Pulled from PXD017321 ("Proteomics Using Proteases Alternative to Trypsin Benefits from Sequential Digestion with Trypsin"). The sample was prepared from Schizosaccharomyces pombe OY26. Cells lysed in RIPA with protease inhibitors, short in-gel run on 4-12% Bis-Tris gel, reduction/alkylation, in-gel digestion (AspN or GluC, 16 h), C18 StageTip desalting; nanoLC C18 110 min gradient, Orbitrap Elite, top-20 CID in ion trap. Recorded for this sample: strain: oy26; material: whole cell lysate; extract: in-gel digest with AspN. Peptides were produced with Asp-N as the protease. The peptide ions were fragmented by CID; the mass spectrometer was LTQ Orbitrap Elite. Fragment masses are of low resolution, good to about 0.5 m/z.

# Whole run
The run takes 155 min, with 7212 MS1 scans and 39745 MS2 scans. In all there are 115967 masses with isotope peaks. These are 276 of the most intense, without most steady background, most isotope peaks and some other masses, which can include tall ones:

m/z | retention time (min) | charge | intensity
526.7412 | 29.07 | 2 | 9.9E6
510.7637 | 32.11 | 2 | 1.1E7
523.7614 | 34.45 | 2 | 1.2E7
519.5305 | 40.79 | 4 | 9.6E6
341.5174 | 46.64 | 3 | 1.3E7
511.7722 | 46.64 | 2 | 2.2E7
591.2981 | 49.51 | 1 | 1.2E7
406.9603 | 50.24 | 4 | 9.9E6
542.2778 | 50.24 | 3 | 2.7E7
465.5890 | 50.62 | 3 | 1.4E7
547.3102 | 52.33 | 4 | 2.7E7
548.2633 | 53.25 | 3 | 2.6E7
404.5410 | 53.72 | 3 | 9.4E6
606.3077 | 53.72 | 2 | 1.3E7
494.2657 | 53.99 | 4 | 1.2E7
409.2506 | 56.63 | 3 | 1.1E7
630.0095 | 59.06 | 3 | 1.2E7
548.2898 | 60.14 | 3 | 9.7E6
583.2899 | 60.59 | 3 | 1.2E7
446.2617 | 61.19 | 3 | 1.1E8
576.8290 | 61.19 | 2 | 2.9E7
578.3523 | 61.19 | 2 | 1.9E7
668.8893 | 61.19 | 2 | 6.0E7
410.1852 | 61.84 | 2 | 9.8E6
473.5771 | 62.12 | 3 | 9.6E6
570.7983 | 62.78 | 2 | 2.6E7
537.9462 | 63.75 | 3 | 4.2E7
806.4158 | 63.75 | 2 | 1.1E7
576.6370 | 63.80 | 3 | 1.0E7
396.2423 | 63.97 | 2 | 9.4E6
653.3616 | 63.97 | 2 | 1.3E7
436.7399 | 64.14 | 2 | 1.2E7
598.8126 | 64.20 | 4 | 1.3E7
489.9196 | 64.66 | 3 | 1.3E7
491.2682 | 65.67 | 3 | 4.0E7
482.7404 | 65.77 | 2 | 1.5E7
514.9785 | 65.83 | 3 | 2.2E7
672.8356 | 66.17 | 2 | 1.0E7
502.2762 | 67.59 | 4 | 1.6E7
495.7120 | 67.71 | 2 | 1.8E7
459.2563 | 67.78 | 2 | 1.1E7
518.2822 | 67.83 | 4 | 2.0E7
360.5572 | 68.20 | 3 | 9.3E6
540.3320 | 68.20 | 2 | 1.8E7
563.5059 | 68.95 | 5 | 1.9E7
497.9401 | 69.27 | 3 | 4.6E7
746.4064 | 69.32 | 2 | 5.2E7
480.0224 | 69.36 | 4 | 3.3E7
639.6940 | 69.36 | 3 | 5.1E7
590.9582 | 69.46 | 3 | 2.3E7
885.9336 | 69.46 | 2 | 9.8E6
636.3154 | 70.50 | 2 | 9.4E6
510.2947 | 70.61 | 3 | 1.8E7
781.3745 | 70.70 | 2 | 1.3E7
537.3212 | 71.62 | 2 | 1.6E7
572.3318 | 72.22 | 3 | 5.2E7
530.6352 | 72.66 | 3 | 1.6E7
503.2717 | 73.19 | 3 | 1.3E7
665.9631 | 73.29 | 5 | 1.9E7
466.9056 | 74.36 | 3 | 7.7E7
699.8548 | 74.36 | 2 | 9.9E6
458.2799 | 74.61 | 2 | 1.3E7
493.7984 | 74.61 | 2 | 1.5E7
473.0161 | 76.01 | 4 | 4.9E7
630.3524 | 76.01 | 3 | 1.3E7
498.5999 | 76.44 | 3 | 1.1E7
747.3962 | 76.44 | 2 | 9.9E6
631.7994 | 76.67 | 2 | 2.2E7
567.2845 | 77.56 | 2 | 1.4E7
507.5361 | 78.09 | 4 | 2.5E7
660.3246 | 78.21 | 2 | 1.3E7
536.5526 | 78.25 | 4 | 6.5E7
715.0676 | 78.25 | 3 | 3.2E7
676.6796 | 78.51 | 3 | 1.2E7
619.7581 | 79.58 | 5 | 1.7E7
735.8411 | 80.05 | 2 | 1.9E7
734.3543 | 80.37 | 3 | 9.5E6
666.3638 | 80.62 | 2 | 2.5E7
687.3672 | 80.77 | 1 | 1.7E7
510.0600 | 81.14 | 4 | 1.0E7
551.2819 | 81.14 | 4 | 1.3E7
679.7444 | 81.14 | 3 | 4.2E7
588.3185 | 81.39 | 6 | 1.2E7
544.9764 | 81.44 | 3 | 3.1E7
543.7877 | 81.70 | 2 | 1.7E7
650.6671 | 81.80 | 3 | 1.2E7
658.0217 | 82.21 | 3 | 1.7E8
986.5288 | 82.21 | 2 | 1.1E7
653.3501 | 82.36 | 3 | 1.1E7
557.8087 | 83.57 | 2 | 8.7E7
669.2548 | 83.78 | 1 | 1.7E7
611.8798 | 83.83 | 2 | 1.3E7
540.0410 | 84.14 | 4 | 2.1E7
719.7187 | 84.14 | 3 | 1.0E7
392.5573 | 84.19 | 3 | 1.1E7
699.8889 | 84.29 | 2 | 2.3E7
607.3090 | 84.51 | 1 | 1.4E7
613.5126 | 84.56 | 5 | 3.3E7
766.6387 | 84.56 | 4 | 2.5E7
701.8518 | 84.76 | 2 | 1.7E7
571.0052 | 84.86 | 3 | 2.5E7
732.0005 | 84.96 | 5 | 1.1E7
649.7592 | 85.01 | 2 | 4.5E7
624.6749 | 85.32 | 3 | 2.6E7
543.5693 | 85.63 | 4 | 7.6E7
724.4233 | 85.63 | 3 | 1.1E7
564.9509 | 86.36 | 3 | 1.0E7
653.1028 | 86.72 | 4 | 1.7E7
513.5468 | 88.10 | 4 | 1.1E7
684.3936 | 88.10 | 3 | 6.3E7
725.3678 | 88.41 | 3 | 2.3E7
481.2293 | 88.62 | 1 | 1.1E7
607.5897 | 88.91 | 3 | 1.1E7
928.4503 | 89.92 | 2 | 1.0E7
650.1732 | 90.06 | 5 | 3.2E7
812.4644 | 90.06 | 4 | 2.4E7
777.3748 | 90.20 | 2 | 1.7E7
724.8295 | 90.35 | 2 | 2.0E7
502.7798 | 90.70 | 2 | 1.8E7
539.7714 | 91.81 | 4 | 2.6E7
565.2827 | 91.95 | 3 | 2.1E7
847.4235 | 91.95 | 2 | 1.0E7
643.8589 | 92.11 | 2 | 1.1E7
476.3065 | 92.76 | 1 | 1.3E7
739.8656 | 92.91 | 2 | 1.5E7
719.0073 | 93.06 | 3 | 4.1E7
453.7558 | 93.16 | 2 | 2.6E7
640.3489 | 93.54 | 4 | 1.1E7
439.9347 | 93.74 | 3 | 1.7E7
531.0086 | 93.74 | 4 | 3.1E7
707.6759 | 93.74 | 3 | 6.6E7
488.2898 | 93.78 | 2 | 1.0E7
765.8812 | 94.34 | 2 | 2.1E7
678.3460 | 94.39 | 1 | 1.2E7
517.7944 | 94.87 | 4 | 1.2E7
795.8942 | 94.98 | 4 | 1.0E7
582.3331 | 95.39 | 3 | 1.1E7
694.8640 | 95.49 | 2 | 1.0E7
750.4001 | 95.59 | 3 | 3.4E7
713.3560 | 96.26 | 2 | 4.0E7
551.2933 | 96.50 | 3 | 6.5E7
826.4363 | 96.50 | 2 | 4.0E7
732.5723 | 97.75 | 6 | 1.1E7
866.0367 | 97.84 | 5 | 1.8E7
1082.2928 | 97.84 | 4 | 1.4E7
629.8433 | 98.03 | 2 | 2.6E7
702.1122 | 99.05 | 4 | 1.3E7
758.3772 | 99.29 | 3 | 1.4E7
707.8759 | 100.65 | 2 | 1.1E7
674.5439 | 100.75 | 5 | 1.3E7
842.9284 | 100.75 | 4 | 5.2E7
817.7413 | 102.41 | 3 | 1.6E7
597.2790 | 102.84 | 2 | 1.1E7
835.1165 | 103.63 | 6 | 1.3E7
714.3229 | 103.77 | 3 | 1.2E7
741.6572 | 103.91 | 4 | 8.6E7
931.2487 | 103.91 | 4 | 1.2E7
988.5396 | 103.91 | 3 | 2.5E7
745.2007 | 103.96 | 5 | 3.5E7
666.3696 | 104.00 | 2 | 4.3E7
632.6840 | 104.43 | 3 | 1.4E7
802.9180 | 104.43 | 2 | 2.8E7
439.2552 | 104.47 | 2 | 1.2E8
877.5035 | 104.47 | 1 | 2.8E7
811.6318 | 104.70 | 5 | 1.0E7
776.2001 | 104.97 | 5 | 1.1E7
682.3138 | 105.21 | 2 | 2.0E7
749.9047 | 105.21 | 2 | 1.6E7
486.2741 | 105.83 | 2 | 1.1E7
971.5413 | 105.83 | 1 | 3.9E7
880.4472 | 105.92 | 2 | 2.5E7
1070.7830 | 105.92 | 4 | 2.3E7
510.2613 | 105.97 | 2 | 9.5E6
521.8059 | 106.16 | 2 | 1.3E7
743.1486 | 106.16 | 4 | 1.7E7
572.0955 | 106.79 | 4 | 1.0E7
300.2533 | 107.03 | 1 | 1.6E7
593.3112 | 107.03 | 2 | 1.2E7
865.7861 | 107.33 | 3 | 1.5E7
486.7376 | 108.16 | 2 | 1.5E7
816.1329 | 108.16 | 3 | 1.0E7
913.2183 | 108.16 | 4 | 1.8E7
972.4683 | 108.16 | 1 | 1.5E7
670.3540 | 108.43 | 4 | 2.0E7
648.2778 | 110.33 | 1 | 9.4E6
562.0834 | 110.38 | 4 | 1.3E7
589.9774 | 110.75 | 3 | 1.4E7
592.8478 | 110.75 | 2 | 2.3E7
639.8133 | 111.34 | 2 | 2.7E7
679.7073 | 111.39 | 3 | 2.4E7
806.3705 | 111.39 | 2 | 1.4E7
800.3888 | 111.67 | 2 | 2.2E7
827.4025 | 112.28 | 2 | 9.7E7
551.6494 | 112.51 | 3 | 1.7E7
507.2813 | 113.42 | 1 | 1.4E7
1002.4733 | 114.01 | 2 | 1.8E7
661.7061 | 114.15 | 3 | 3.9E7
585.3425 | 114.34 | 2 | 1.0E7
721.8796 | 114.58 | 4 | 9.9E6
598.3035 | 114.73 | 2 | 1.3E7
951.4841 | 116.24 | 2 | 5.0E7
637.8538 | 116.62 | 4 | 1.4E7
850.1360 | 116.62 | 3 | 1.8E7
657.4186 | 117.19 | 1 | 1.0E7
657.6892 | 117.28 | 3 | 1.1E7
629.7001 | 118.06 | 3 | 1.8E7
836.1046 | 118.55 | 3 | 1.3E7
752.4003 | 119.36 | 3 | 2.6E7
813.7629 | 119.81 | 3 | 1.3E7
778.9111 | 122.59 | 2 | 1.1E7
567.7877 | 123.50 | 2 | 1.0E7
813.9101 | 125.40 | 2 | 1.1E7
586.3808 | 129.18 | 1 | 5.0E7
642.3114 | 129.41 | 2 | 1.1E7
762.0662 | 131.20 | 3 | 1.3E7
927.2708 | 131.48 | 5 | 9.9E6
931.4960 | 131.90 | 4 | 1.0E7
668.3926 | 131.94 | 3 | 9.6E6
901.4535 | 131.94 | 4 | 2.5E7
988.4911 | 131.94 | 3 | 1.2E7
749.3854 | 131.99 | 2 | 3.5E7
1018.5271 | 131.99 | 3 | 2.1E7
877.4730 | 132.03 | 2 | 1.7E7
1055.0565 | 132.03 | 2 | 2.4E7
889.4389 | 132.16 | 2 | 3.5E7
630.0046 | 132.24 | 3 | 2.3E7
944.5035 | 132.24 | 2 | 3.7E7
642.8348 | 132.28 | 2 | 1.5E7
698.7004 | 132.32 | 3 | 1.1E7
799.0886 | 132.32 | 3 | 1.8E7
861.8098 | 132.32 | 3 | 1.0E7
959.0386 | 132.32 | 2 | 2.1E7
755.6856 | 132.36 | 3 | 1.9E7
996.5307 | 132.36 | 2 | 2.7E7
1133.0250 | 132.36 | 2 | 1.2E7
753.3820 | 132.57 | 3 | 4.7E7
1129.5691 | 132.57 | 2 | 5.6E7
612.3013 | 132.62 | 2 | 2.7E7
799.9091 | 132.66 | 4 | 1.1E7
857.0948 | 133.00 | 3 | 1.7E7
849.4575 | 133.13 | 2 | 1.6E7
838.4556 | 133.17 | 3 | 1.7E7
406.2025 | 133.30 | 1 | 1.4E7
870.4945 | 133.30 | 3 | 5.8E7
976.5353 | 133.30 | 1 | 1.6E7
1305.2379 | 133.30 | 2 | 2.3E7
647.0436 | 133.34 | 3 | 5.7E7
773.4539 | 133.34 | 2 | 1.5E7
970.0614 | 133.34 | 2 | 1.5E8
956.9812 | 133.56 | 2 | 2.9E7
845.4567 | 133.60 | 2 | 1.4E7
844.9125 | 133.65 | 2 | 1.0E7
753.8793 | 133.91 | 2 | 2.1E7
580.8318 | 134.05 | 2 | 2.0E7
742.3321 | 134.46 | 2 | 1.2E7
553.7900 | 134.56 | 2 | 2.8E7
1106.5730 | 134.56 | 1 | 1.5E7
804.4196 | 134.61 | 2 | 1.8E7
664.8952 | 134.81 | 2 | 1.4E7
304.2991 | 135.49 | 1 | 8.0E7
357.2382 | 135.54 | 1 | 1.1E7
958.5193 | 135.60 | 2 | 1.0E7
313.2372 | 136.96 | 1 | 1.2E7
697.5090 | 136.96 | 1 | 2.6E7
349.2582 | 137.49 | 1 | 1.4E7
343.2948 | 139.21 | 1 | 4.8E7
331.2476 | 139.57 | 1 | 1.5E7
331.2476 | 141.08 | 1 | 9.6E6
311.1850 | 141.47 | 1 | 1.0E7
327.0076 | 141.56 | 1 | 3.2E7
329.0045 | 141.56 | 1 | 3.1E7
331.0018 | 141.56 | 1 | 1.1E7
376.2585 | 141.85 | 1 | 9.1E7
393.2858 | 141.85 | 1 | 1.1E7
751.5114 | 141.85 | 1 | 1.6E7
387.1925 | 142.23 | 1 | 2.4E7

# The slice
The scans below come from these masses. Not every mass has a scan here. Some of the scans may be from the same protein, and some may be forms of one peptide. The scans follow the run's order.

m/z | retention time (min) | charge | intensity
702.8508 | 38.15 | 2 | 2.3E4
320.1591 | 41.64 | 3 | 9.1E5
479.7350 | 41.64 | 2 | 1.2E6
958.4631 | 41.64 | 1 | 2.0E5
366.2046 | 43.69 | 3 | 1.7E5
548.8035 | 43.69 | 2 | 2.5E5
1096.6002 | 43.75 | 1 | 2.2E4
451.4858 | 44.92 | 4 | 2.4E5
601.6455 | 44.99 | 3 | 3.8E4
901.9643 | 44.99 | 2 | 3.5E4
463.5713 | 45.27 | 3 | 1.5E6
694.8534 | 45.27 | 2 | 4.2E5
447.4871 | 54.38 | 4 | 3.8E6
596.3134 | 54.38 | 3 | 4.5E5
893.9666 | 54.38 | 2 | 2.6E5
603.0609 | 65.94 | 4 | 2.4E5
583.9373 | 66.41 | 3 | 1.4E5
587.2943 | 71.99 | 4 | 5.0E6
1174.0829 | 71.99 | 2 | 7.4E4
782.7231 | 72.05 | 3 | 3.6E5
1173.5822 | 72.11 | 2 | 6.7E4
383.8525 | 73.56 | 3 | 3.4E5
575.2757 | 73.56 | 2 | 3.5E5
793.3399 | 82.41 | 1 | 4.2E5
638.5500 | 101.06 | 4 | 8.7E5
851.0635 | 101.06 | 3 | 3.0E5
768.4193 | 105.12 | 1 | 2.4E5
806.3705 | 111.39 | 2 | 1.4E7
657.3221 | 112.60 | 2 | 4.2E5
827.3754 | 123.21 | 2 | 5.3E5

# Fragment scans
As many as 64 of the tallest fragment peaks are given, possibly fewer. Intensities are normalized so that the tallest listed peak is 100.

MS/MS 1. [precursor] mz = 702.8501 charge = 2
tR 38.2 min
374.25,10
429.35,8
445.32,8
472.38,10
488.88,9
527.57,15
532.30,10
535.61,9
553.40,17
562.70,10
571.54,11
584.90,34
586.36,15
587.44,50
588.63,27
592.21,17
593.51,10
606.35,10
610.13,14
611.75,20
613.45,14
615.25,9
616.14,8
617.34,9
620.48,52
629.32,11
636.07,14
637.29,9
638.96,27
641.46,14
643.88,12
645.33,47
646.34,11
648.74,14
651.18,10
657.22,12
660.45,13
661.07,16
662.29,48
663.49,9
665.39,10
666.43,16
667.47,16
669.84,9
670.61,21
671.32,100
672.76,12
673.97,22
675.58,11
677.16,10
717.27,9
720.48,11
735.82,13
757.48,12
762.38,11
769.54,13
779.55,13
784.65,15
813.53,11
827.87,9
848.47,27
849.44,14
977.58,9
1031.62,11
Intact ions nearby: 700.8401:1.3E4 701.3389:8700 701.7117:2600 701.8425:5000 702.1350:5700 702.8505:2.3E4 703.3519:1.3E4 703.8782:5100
First choice: DAIEKKQFAHAM[+15.9949]
Match probability: 0.99
Also possible: none
Peak assignments: 374.25 is y3 | 445.32 is y4 | 592.21 is y5 | 720.48 is y6 | 848.47 is y7 | 645.33 is y11^2+ | 429.35 is b4 | 813.53 is b7 | 1031.62 is b9 | 584.90 is b10^2+ | 620.48 is b11^2+ | 667.47 is b6-H2O | 849.44 is y7 isotope

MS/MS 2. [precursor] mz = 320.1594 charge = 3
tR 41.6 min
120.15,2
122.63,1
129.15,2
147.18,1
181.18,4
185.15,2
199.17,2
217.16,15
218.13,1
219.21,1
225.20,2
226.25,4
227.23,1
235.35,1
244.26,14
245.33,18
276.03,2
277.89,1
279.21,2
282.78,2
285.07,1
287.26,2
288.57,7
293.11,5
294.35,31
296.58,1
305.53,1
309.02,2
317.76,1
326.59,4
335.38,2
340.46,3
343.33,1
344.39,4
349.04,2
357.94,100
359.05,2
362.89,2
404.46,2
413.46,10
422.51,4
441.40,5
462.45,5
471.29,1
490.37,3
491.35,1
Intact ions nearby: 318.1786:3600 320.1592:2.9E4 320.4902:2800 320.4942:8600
First choice: DESHFVPK
Match probability: 0.99
Also possible: none
Peak assignments: 244.26 is y2 | 490.37 is y4 | 357.94 is y6^2+ | 422.51 is y7^2+ | 245.33 is b2 | 129.15 is y1-H2O | 413.46 is y7-H2O^2+ | 217.16 is a2 | 491.35 is y4 isotope

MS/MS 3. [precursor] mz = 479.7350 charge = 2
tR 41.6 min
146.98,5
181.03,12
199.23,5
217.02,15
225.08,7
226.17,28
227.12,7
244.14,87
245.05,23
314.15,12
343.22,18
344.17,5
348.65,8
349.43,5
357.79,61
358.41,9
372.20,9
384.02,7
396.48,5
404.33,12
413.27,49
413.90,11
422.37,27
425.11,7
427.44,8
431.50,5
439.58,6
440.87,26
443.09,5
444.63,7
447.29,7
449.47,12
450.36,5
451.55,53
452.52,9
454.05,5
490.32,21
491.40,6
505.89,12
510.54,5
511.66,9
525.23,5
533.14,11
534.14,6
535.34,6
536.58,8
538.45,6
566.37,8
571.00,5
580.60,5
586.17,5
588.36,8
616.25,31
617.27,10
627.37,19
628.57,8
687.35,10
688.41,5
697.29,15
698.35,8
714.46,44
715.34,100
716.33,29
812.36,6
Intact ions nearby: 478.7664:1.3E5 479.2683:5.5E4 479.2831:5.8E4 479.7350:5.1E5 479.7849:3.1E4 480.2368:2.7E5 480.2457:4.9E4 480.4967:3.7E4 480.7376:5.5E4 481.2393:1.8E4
Same neutral mass as scan 2, in a different charge state and at about the same time. Shared peaks include that scan's b2, y2, y4, y6^2+ and y7^2+.
First choice: DESHFVPK
Match probability: 0.99
Also possible: none
Peak assignments: 146.98 is y1 | 244.14 is y2 | 343.22 is y3 | 490.32 is y4 | 627.37 is y5 | 714.46 is y6 | 357.79 is y6^2+ | 422.37 is y7^2+ | 245.05 is b2 | 616.25 is b5 | 715.34 is b6 | 812.36 is b7 | 226.17 is y2-H2O | 413.27 is y7-H2O^2+ | 314.15 is b3-H2O | 697.29 is b6-H2O | 217.02 is a2 | 687.35 is a6 | 491.40 is y4 isotope | 617.27 is b5 isotope | 698.35 is b6-H2O isotope | 716.33 is b6 isotope

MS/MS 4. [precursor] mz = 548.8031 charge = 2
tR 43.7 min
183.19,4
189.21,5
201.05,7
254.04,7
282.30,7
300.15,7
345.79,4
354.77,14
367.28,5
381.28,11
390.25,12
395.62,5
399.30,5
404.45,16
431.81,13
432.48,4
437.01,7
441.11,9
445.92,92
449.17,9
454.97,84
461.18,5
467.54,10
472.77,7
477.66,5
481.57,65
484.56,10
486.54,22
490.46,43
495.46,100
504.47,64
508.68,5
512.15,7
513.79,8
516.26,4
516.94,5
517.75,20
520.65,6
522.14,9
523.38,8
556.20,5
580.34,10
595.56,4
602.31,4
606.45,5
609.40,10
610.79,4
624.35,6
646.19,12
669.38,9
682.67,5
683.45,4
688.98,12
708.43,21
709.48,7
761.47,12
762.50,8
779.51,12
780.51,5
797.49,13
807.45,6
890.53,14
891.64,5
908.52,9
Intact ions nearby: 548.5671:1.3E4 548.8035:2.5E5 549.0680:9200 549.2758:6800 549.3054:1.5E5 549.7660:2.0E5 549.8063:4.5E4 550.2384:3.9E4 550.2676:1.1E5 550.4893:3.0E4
First choice: EAVKLTHEVA
Match probability: 0.99
Also possible: none
Peak assignments: 189.21 is y2 | 556.20 is y5 | 669.38 is y6 | 797.49 is y7 | 399.30 is y7^2+ | 484.56 is y9^2+ | 201.05 is b2 | 779.51 is b7 | 908.52 is b8 | 504.47 is b9^2+ | 183.19 is b2-H2O | 282.30 is b3-H2O | 624.35 is b6-H2O | 761.47 is b7-H2O | 890.53 is b8-H2O | 390.25 is b7^2+ or y7-H2O^2+ | 454.97 is b8^2+ or y4 | 891.64 is b8-H2O isotope

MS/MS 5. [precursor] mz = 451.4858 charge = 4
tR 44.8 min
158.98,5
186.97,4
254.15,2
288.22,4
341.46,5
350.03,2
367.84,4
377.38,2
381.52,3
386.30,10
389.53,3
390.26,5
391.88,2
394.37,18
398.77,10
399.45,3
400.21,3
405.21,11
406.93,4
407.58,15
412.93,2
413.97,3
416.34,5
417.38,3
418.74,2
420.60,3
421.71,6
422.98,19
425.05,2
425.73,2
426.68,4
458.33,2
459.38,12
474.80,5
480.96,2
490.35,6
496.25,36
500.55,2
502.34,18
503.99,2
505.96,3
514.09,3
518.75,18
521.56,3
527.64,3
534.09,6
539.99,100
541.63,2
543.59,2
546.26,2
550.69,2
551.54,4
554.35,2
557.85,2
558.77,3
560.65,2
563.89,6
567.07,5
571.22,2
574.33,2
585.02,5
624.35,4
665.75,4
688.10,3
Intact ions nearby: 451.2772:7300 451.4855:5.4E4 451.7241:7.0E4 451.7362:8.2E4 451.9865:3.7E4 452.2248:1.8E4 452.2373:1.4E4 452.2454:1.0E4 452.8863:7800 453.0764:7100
First choice: DAIEKKQFAHAM[+15.9949]ELR
Match probability: 0.99
Also possible: none
Peak assignments: 288.22 is y2 | 539.99 is y13^3+ | 186.97 is b2 | 407.58 is b7^2+

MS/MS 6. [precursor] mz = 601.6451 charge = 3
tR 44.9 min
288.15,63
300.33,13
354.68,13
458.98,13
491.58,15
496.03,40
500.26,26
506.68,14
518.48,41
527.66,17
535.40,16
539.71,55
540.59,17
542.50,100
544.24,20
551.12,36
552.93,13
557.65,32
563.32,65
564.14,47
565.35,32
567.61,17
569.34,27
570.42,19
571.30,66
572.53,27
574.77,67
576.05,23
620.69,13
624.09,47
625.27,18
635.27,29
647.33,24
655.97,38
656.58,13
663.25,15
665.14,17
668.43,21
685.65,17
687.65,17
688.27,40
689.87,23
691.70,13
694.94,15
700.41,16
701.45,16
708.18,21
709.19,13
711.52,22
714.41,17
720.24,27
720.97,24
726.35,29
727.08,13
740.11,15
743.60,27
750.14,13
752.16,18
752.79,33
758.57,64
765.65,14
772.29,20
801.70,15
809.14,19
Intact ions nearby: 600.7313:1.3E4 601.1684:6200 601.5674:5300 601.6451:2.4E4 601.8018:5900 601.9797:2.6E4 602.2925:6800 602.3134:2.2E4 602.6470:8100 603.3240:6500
First choice: DAIEKKQFAHAM[+15.9949]ELR
Match probability: 0.99
Also possible: none
Peak assignments: 288.15 is y2 | 635.27 is y5 | 772.29 is y6 | 496.03 is y8^2+ | 624.09 is y10^2+ | 688.27 is y11^2+ | 752.79 is y12^2+ | 809.14 is y13^2+ | 539.71 is y13^3+ | 563.32 is y14^3+ | 758.57 is b13^2+

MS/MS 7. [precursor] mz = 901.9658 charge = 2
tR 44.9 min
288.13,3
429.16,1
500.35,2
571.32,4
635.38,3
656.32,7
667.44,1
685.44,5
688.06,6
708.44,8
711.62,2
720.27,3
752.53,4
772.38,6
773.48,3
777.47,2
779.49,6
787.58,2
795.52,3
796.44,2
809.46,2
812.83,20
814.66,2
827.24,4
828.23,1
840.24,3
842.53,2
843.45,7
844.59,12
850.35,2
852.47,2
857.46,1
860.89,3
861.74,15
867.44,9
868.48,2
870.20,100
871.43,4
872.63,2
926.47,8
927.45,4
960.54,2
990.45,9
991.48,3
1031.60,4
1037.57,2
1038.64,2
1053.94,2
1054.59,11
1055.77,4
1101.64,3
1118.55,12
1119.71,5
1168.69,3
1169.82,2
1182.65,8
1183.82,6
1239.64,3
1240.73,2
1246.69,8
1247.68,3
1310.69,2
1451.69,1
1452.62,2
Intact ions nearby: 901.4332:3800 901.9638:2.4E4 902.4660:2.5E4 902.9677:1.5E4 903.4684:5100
Same neutral mass as scan 6, at another charge and at about the same time. Shared peaks include scan 6's y2, y5, y6, y11^2+ and y12^2+.
First choice: DAIEKKQFAHAM[+15.9949]ELR
Match probability: 0.99
Also possible: none
Peak assignments: 288.13 is y2 | 635.38 is y5 | 772.38 is y6 | 843.45 is y7 | 990.45 is y8 | 1118.55 is y9 | 1246.69 is y10 | 688.06 is y11^2+ | 752.53 is y12^2+ | 844.59 is y14^2+ | 685.44 is b6 | 960.54 is b8 | 1031.60 is b9 | 1168.69 is b10 | 1239.64 is b11 | 667.44 is b6-H2O | 795.52 is b7-H2O | 773.48 is y6 isotope | 991.48 is y8 isotope | 1119.71 is y9 isotope | 1169.82 is b10 isotope | 1240.73 is b11 isotope | 1247.68 is y10 isotope

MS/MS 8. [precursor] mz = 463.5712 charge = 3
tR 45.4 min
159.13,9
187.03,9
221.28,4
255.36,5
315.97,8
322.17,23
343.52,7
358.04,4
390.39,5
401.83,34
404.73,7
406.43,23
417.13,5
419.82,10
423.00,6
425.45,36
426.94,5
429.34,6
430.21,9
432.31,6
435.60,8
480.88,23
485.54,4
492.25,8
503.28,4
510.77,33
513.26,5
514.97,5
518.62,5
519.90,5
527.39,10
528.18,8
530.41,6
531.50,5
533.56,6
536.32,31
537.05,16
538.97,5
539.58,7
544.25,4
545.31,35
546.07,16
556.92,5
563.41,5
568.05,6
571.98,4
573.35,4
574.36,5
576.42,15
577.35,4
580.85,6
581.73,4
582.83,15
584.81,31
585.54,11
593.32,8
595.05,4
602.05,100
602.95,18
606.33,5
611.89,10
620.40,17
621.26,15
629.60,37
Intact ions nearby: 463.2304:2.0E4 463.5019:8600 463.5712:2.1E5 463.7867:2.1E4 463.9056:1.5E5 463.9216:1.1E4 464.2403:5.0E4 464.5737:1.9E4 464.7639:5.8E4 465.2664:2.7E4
Compared with scan 6, the neutral mass is about 414.22 Da lighter. Moved by the same mass, divided by the ion's charge: that scan's y12^2+ to 545.31 (y9^2+ here), y13^2+ to 602.05 (y10^2+ here), y13^3+ to 401.83 (y10^3+ here), y14^3+ to 425.45 (y11^3+ here).
First choice: DAIEKKQFAHAM
Match probability: 0.99
Also possible: none
Peak assignments: 545.31 is y9^2+ | 602.05 is y10^2+ | 401.83 is y10^3+ | 425.45 is y11^3+ | 187.03 is b2 | 584.81 is b10^2+ | 620.40 is b11^2+ | 159.13 is a2 | 480.88 is y8^2+ or b8^2+ | 576.42 is y5 or b10-NH3^2+

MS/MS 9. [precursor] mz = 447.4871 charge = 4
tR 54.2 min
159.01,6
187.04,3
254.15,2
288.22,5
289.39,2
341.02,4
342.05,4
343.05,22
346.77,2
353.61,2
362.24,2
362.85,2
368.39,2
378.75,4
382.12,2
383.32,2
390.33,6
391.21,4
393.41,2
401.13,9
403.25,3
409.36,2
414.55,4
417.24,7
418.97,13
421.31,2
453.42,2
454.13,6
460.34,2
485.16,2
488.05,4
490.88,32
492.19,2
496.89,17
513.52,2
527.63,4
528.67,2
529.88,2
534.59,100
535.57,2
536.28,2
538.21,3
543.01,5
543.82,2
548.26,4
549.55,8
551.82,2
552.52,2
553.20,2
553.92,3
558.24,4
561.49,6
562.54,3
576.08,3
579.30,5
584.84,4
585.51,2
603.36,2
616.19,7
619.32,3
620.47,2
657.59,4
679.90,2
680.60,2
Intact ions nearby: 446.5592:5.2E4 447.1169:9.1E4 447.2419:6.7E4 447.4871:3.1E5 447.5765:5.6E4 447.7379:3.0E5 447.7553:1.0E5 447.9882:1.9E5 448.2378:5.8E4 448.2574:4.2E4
Compared with scan 6, this peptide measures about 15.99 Da lighter. Shared peaks include that scan's y2. Moved by the same mass, divided by the ion's charge: scan 6's y5 to 619.32, y13^3+ to 534.59.
First choice: DAIEKKQFAHAMELR
Match probability: 0.99
Also possible: none
Peak assignments: 288.22 is y2 | 417.24 is y3 | 548.26 is y4 | 619.32 is y5 | 496.89 is y12^3+ | 534.59 is y13^3+ | 187.04 is b2 | 343.05 is b6^2+ | 490.88 is y12-H2O^3+ | 401.13 is a4

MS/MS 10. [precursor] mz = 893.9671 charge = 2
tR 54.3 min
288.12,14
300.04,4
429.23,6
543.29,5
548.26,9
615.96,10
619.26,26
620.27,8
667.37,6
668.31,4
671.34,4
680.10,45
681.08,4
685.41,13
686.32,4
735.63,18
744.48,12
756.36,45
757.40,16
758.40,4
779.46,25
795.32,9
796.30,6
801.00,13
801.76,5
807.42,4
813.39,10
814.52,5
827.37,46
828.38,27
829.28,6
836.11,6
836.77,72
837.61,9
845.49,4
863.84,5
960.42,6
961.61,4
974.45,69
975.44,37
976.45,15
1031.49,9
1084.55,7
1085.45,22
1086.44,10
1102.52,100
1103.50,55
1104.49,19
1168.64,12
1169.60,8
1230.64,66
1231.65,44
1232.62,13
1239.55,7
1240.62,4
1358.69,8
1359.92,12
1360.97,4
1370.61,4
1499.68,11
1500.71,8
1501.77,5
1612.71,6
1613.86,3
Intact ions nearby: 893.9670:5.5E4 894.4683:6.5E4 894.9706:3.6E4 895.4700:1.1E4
The same neutral mass as scan 9, in a different charge state and at about the same time. The peaks in common include that scan's y2, y4 and y5.
First choice: DAIEKKQFAHAMELR
Match probability: 0.99
Also possible: none
Peak assignments: 288.12 is y2 | 548.26 is y4 | 619.26 is y5 | 756.36 is y6 | 827.37 is y7 | 974.45 is y8 | 1102.52 is y9 | 1230.64 is y10 | 615.96 is y10^2+ | 1358.69 is y11 | 680.10 is y11^2+ | 744.48 is y12^2+ | 801.00 is y13^2+ | 836.77 is y14^2+ | 300.04 is b3 | 429.23 is b4 | 685.41 is b6 | 813.39 is b7 | 960.42 is b8 | 1031.49 is b9 | 1168.64 is b10 | 1239.55 is b11 | 1370.61 is b12 | 1499.68 is b13 | 1612.71 is b14 | 1084.55 is y9-H2O | 1085.45 is y9-NH3 | 667.37 is b6-H2O | 795.32 is b7-H2O | 620.27 is y5 isotope | 686.32 is b6 isotope | 757.40 is y6 isotope | 814.52 is b7 isotope | 828.38 is y7 isotope | 961.61 is b8 isotope | 975.44 is y8 isotope | 1086.44 is y9-NH3 isotope | 1103.50 is y9 isotope | 1169.60 is b10 isotope | 1231.65 is y10 isotope | 1240.62 is b11 isotope | 1500.71 is b13 isotope | 1613.86 is b14 isotope

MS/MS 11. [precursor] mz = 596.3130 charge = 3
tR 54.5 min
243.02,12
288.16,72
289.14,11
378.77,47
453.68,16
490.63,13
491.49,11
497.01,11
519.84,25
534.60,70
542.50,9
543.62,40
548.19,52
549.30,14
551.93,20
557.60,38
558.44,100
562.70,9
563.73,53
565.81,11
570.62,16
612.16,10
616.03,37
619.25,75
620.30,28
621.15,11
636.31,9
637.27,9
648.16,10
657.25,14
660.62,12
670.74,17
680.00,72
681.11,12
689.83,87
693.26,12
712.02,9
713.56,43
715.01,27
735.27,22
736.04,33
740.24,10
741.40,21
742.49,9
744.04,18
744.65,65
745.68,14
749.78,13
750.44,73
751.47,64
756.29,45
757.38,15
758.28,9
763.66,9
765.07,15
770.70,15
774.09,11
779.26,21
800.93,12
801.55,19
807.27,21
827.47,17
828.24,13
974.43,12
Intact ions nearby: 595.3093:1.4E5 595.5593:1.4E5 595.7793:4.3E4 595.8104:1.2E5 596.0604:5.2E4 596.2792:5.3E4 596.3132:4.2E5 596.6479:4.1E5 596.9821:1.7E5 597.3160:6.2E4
Same neutral mass as scan 9, at another charge and at about the same time. Shared peaks include scan 9's y2, y4, y5 and y13^3+.
First choice: DAIEKKQFAHAMELR
Match probability: 0.99
Also possible: none
Peak assignments: 288.16 is y2 | 548.19 is y4 | 619.25 is y5 | 756.29 is y6 | 378.77 is y6^2+ | 974.43 is y8 | 551.93 is y9^2+ | 616.03 is y10^2+ | 680.00 is y11^2+ | 744.65 is y12^2+ | 800.93 is y13^2+ | 534.60 is y13^3+ | 750.44 is b13^2+ | 827.47 is y7 or y14-H2O^2+ | 549.30 is y4 isotope | 757.38 is y6 isotope

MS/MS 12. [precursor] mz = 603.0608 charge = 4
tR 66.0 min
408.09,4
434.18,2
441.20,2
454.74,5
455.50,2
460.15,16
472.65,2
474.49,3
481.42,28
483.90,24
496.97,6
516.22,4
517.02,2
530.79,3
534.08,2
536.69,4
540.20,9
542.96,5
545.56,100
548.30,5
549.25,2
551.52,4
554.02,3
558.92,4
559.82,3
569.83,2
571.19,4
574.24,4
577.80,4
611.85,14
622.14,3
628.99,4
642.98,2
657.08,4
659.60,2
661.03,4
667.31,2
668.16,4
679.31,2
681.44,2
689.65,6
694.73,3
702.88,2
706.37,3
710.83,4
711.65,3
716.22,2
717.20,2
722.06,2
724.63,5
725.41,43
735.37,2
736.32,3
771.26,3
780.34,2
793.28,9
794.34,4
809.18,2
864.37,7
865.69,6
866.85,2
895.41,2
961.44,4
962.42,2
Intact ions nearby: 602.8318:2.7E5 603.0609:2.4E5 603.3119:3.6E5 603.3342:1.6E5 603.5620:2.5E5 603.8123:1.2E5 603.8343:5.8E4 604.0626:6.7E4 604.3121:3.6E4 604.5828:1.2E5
First choice: DERMRVAIIHVGAPAGGMNSATR
Match probability: 0.99
Also possible: none
Peak assignments: 548.30 is y5 | 679.31 is y6 | 736.32 is y7 | 793.28 is y8 | 864.37 is y9 | 961.44 is y10 | 481.42 is y10^2+ | 545.56 is y12^2+ | 460.15 is b12^3+ | 483.90 is b13^3+ | 549.25 is y5 isotope | 794.34 is y8 isotope | 962.42 is y10 isotope

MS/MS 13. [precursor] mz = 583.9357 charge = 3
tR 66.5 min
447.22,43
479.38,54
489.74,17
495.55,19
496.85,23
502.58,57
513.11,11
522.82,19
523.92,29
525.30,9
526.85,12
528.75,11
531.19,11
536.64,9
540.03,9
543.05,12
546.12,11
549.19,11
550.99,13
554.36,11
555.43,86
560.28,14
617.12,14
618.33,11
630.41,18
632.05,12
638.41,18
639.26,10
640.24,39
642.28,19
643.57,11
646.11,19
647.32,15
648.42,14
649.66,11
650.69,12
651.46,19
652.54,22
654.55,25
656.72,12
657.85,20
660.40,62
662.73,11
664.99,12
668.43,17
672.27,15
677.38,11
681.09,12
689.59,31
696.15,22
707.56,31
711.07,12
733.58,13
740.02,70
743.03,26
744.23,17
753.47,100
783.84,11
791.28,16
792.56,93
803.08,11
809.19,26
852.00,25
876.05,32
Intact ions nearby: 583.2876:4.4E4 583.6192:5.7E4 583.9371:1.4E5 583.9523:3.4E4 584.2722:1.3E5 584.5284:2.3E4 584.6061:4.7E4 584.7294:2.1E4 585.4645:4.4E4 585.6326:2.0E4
First choice: DEWC[+57.0215]IRGGSEIGTNR
Match probability: 0.99
Also possible: none
Peak assignments: 447.22 is y4 | 560.28 is y5 | 689.59 is y6 | 523.92 is y10^2+ | 660.40 is y12^2+ | 753.47 is y13^2+ | 531.19 is b9^2+ | 652.54 is b11^2+ | 681.09 is b12^2+

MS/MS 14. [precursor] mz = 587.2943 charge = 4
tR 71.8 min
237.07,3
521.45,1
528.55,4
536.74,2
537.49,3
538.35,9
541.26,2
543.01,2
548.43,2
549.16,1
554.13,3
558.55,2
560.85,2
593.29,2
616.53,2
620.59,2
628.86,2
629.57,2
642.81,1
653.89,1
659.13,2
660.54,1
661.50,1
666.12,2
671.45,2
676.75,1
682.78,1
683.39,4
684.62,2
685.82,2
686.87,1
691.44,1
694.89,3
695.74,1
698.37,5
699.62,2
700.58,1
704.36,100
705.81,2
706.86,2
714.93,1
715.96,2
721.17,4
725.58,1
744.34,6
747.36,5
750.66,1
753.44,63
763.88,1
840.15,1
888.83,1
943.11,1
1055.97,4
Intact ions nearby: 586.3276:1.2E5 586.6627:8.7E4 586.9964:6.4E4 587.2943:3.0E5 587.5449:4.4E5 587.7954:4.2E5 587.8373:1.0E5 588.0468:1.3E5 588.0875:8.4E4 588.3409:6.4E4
First choice: DAIEKKQFAHAMELRDPEFA
Match probability: 0.98
Also possible: none
Peak assignments: 237.07 is y2 | 538.35 is b14^3+ | 628.86 is b16^3+ | 704.36 is b18^3+ | 753.44 is b19^3+

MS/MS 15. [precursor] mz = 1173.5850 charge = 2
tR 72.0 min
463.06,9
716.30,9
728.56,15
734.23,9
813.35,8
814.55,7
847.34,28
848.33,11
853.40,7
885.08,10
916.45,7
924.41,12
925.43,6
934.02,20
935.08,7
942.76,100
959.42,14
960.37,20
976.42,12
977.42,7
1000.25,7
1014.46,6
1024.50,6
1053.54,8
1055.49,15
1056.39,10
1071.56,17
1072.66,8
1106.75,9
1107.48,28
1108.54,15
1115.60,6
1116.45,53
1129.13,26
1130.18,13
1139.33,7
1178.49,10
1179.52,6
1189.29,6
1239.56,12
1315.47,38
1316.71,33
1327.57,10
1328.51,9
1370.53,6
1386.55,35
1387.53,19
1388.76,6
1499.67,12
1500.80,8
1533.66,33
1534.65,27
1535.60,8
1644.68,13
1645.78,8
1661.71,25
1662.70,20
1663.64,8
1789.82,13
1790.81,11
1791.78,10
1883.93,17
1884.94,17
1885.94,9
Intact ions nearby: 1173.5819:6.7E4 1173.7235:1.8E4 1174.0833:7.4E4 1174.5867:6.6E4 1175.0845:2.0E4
Compared with scan 10, this peptide measures about 559.24 Da heavier. The peaks in common include scan 10's b7, b8, b11, b12 and b13. Shifted by that mass: that scan's y2 to 847.34 (y7 here), y4 to 1107.48 (y9 here), y5 to 1178.49 (y10 here), y6 to 1315.47 (y11 here), y7 to 1386.55 (y12 here).
First choice: DAIEKKQFAHAMELRDPEFA
Match probability: 0.99
Also possible: none
Peak assignments: 463.06 is y4 | 734.23 is y6 | 847.34 is y7 | 976.42 is y8 | 1107.48 is y9 | 1178.49 is y10 | 1315.47 is y11 | 1386.55 is y12 | 1533.66 is y13 | 1661.71 is y14 | 1789.82 is y15 | 1024.50 is y17^2+ | 1116.45 is y19^2+ | 813.35 is b7 | 960.37 is b8 | 1239.56 is b11 | 1370.53 is b12 | 1499.67 is b13 | 885.08 is b15^2+ | 1883.93 is b16 | 942.76 is b16^2+ | 1055.49 is b18^2+ | 1129.13 is b19^2+ | 716.30 is y6-H2O | 1644.68 is y14-NH3 | 1071.56 is y18-H2O^2+ | 1014.46 is b9-NH3 | 959.42 is y8-NH3 or y16^2+ | 848.33 is y7 isotope | 977.42 is y8 isotope | 1108.54 is y9 isotope | 1179.52 is y10 isotope | 1387.53 is y12 isotope | 1500.80 is b13 isotope | 1534.65 is y13 isotope | 1645.78 is y14-NH3 isotope | 1662.70 is y14 isotope | 1790.81 is y15 isotope | 1884.94 is b16 isotope

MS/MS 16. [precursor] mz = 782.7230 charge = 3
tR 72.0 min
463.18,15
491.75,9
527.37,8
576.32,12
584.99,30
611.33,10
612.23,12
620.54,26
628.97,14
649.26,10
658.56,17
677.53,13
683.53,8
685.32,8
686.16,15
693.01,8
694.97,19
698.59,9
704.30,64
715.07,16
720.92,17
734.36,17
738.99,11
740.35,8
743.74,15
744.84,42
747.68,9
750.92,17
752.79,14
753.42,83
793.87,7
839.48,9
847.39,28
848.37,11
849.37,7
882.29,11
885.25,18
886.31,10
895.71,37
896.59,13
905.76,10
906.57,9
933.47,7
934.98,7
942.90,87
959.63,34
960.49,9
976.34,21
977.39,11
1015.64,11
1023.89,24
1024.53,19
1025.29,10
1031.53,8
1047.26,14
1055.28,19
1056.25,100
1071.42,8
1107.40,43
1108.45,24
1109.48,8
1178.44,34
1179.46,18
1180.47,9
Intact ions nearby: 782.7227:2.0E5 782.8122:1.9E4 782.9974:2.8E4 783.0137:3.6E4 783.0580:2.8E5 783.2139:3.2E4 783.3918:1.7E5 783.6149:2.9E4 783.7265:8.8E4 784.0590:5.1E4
The same neutral mass as scan 15, in a different charge state and at about the same time. Shared peaks include that scan's b16^2+, y4, y6, y7, y8, y9 and y10.
First choice: DAIEKKQFAHAMELRDPEFA
Match probability: 0.99
Also possible: none
Peak assignments: 463.18 is y4 | 734.36 is y6 | 847.39 is y7 | 976.34 is y8 | 1107.40 is y9 | 1178.44 is y10 | 658.56 is y11^2+ | 895.71 is y15^2+ | 959.63 is y16^2+ | 1023.89 is y17^2+ | 685.32 is b6 | 1031.53 is b9 | 584.99 is b10^2+ | 942.90 is b16^2+ | 704.30 is b18^3+ | 1071.42 is y18-H2O^2+ | 611.33 is b11-H2O^2+ | 933.47 is b16-H2O^2+ | 848.37 is y7 isotope | 977.39 is y8 isotope | 1108.45 is y9 isotope | 1179.46 is y10 isotope

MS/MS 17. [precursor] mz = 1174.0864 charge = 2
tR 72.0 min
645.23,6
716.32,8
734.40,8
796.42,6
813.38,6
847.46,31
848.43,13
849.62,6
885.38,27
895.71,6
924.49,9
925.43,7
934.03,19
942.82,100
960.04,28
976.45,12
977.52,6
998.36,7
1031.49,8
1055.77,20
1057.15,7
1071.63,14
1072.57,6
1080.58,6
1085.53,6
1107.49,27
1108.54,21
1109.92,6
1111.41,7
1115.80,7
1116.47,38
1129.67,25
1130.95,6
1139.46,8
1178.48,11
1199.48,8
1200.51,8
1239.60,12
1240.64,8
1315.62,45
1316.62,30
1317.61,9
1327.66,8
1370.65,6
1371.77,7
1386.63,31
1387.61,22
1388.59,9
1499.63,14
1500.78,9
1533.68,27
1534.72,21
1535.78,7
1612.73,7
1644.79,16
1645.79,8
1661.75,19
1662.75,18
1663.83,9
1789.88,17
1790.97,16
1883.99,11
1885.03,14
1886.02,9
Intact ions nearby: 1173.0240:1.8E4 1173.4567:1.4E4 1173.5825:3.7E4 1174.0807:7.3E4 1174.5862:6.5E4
First choice: DAIEKKQFAHAMELRDPEFA at M+1
Match probability: 0.99
Also possible: none
Peak assignments: 734.40 is y6 | 847.46 is y7 | 976.45 is y8 | 1107.49 is y9 | 1178.48 is y10 | 1315.62 is y11 | 1386.63 is y12 | 1533.68 is y13 | 1661.75 is y14 | 1789.88 is y15 | 895.71 is y15^2+ | 1080.58 is y18^2+ | 1116.47 is y19^2+ | 813.38 is b7 | 1031.49 is b9 | 1239.60 is b11 | 1370.65 is b12 | 1499.63 is b13 | 1612.73 is b14 | 1883.99 is b16 | 942.82 is b16^2+ | 1055.77 is b18^2+ | 716.32 is y6-H2O | 1644.79 is y14-NH3 | 1071.63 is y18-H2O^2+ | 796.42 is b7-NH3 | 848.43 is y7 isotope | 977.52 is y8 isotope | 1108.54 is y9 isotope | 1240.64 is b11 isotope | 1316.62 is y11 isotope | 1387.61 is y12 isotope | 1500.78 is b13 isotope | 1534.72 is y13 isotope | 1645.79 is y14-NH3 isotope | 1662.75 is y14 isotope | 1790.97 is y15 isotope | 1885.03 is b16 isotope

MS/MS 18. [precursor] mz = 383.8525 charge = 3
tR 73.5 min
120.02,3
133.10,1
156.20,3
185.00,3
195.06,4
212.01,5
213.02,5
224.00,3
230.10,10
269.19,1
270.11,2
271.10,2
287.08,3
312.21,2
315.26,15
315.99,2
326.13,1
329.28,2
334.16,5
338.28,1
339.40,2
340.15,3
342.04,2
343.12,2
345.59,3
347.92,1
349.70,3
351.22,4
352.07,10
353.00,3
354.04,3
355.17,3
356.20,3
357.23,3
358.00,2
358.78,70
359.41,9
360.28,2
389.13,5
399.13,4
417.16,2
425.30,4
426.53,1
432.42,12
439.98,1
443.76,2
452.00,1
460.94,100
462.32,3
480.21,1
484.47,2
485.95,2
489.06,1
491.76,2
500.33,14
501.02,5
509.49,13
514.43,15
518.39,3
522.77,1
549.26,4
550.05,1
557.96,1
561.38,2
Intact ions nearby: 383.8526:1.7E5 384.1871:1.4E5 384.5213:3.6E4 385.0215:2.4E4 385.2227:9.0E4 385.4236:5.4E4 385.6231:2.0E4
First choice: DNGFSGFLRH
Match probability: 0.99
Also possible: none
Peak assignments: 156.20 is y1 | 312.21 is y2 | 425.30 is y3 | 315.26 is y5^2+ | 358.78 is y6^2+ | 432.42 is y7^2+ | 460.94 is y8^2+ | 230.10 is b2 | 287.08 is b3 | 120.02 is Imm-F

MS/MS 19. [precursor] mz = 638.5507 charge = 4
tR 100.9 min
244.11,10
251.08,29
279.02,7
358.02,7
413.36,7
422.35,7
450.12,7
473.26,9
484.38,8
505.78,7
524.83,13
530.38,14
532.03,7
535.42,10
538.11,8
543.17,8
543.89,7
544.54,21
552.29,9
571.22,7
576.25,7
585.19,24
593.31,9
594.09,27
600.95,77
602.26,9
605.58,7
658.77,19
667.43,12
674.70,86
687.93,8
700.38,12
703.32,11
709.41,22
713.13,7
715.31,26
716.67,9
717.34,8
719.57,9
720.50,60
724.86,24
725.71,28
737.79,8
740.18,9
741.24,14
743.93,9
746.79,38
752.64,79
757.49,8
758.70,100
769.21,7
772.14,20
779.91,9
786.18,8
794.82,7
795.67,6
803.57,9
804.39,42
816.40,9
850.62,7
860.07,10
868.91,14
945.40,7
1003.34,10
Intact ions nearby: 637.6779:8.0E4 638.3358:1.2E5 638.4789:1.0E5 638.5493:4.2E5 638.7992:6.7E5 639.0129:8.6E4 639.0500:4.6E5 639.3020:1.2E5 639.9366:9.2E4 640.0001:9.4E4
First choice: DYLHTWEGTTFIEDESHFVPK
Match probability: 0.99
Also possible: none
Peak assignments: 244.11 is y2 | 422.35 is y7^2+ | 544.54 is y9^2+ | 600.95 is y10^2+ | 674.70 is y11^2+ | 450.12 is y11^3+ | 724.86 is y12^2+ | 868.91 is y15^2+ | 758.70 is y19^3+ | 279.02 is b2 | 816.40 is b6 | 945.40 is b7 | 552.29 is b9^2+ | 667.43 is b11-H2O^2+ | 251.08 is a2 | 473.26 is b7^2+ or y4-NH3

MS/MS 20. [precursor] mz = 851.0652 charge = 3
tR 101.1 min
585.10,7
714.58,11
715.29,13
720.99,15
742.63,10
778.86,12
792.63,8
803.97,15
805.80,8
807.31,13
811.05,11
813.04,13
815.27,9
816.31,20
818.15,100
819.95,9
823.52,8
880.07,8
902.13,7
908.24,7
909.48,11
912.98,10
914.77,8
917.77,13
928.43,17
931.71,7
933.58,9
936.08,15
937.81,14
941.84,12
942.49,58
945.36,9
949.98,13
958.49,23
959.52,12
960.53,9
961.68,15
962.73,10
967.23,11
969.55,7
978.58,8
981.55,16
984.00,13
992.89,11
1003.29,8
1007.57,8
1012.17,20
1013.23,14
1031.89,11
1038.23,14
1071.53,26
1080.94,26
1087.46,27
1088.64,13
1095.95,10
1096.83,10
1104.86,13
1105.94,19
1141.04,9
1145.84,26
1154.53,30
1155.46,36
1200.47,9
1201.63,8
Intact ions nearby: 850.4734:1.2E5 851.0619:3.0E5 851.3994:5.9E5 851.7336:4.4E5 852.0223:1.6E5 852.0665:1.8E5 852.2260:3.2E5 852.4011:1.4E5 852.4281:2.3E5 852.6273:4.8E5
First choice: DYLHTWEGTTFIEDESHFVPK
Match probability: 0.99
Also possible: none
Peak assignments: 958.49 is y8 | 1087.46 is y9 | 1200.47 is y10 | 803.97 is y14^2+ | 961.68 is y16^2+ | 1012.17 is y17^2+ | 816.31 is b6 | 945.36 is b7 | 1104.86 is b18^2+ | 1154.53 is b19^2+ | 959.52 is y8 isotope | 1088.64 is y9 isotope | 1201.63 is y10 isotope

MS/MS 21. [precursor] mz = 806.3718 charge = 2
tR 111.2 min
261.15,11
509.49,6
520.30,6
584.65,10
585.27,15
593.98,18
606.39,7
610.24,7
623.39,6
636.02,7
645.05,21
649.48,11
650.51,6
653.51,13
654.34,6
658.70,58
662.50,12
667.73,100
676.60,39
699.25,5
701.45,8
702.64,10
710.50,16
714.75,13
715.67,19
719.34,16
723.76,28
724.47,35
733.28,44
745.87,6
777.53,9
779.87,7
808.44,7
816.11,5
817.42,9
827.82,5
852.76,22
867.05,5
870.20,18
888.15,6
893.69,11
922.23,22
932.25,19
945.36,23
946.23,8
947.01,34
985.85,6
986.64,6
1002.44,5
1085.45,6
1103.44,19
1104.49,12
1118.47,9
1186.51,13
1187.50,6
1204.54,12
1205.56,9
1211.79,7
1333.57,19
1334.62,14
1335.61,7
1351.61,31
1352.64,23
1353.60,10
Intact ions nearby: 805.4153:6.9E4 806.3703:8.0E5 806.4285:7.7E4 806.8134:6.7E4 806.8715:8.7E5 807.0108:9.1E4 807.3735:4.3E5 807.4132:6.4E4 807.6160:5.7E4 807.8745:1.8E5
First choice: DYLHTWEGTTFIE
Match probability: 0.99
Also possible: none
Peak assignments: 261.15 is y2 | 610.24 is y5 | 667.73 is y11^2+ | 945.36 is b7 | 1002.44 is b8 | 1103.44 is b9 | 1204.54 is b10 | 1351.61 is b11 | 676.60 is b11^2+ | 733.28 is b12^2+ | 1085.45 is b9-H2O | 1186.51 is b10-H2O | 1333.57 is y11 or b11-H2O | 946.23 is b7 isotope | 1104.49 is b9 isotope | 1205.56 is b10 isotope | 1352.64 is b11 isotope

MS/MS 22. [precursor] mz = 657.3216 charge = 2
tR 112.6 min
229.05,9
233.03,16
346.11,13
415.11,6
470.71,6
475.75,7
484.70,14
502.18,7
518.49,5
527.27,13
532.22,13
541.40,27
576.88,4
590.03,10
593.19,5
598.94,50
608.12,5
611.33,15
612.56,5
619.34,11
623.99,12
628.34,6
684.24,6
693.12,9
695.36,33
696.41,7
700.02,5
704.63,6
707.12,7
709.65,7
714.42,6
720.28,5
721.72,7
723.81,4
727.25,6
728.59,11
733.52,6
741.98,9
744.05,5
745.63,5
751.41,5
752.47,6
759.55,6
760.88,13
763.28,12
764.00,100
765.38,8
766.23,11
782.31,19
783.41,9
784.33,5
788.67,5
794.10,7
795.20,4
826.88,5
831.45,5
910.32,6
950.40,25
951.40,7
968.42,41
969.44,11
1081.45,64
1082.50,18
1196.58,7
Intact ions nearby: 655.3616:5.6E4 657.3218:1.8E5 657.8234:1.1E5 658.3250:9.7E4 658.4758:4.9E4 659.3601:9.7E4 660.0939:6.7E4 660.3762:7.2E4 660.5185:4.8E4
First choice: DSIHELSWIDV
Match probability: 0.99
Also possible: none
Peak assignments: 233.03 is y2 | 346.11 is y3 | 532.22 is y4 | 619.34 is y5 | 695.36 is b6 | 782.31 is b7 | 968.42 is b8 | 484.70 is b8^2+ | 1081.45 is b9 | 541.40 is b9^2+ | 1196.58 is b10 | 598.94 is b10^2+ | 714.42 is y6-H2O | 950.40 is b8-H2O | 696.41 is b6 isotope | 783.41 is b7 isotope | 951.40 is b8-H2O isotope | 969.44 is b8 isotope | 1082.50 is b9 isotope

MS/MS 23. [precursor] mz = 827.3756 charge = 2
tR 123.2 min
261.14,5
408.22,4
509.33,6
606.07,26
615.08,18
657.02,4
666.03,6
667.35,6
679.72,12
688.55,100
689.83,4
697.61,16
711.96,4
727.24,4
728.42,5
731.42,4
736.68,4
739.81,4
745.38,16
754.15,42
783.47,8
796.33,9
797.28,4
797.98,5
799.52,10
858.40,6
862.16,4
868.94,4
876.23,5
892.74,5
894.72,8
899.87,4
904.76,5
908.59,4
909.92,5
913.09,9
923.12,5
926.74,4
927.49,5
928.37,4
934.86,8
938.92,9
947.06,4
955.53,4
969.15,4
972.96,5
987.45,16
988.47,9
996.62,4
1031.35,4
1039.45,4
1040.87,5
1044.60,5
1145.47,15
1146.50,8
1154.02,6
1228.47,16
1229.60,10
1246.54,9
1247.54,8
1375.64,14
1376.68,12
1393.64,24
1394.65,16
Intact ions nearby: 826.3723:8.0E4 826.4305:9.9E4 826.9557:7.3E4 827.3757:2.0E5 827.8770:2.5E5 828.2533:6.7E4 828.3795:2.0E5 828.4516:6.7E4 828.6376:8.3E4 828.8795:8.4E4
Compared with scan 21, this peptide measures about 42.01 Da heavier. The peaks in common include scan 21's y2. Moved by the same mass, divided by the ion's charge: that scan's b7 to 987.45, b9 to 1145.47, b10 to 1246.54, b11 to 1393.64, b11^2+ to 697.61.
First choice: [+42.0106]-DYLHTWEGTTFIE
Match probability: 0.70
Also possible: none
Peak assignments: 261.14 is y2 | 408.22 is y3 | 509.33 is y4 | 796.33 is y7 | 858.40 is b6 | 987.45 is b7 | 1145.47 is b9 | 1246.54 is b10 | 1393.64 is b11 | 697.61 is b11^2+ | 754.15 is b12^2+ | 1228.47 is b10-H2O | 1375.64 is b11-H2O | 688.55 is b11-H2O^2+ | 797.28 is y7 isotope | 988.47 is b7 isotope | 1146.50 is b9 isotope | 1229.60 is b10-H2O isotope | 1247.54 is b10 isotope | 1376.68 is b11-H2O isotope | 1394.65 is b11 isotope

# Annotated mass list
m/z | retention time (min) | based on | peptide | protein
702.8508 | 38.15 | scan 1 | DAIEKKQFAHAM[+15.9949] | pfk1
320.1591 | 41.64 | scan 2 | DESHFVPK | pfk1
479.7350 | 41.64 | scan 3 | DESHFVPK | pfk1
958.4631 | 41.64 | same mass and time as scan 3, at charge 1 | DESHFVPK | pfk1
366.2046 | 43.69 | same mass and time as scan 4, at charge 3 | EAVKLTHEVA | pfk1
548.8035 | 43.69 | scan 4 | EAVKLTHEVA | pfk1
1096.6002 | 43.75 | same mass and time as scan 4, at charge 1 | EAVKLTHEVA | pfk1
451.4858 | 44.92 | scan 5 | DAIEKKQFAHAM[+15.9949]ELR | pfk1
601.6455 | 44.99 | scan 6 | DAIEKKQFAHAM[+15.9949]ELR | pfk1
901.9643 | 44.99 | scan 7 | DAIEKKQFAHAM[+15.9949]ELR | pfk1
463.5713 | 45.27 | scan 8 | DAIEKKQFAHAM | pfk1
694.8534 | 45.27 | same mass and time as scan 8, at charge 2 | DAIEKKQFAHAM | pfk1
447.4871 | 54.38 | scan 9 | DAIEKKQFAHAMELR | pfk1
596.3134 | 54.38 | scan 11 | DAIEKKQFAHAMELR | pfk1
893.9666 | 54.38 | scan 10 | DAIEKKQFAHAMELR | pfk1
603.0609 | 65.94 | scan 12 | DERMRVAIIHVGAPAGGMNSATR | pfk1
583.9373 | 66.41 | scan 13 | DEWC[+57.0215]IRGGSEIGTNR | pfk1
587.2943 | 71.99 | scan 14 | DAIEKKQFAHAMELRDPEFA | pfk1
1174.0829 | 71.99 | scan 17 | DAIEKKQFAHAMELRDPEFA at M+1 | pfk1
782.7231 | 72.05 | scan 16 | DAIEKKQFAHAMELRDPEFA | pfk1
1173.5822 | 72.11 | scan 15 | DAIEKKQFAHAMELRDPEFA | pfk1
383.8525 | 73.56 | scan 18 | DNGFSGFLRH | pfk1
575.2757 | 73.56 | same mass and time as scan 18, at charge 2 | DNGFSGFLRH | pfk1
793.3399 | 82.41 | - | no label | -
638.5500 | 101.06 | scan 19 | DYLHTWEGTTFIEDESHFVPK | pfk1
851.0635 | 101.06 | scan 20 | DYLHTWEGTTFIEDESHFVPK | pfk1
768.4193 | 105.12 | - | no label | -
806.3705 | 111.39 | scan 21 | DYLHTWEGTTFIE | pfk1
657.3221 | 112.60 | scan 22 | DSIHELSWIDV | pfk1
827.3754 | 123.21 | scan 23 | [+42.0106]-DYLHTWEGTTFIE (uncertain) | pfk1, if the peptide is right

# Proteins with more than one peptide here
- Scans 1, 2, 3, 4, 5, 6, 7, 8, 9, 10, 11, 12, 13, 14, 15, 16, 17, 18, 19, 20, 21 and 22: 11 peptides of ATP-dependent 6-phosphofructokinase (pfk1, O42938). These scans cover residues 530-603 and 620-655 of its 942 residues. Scan 23 may belong here too.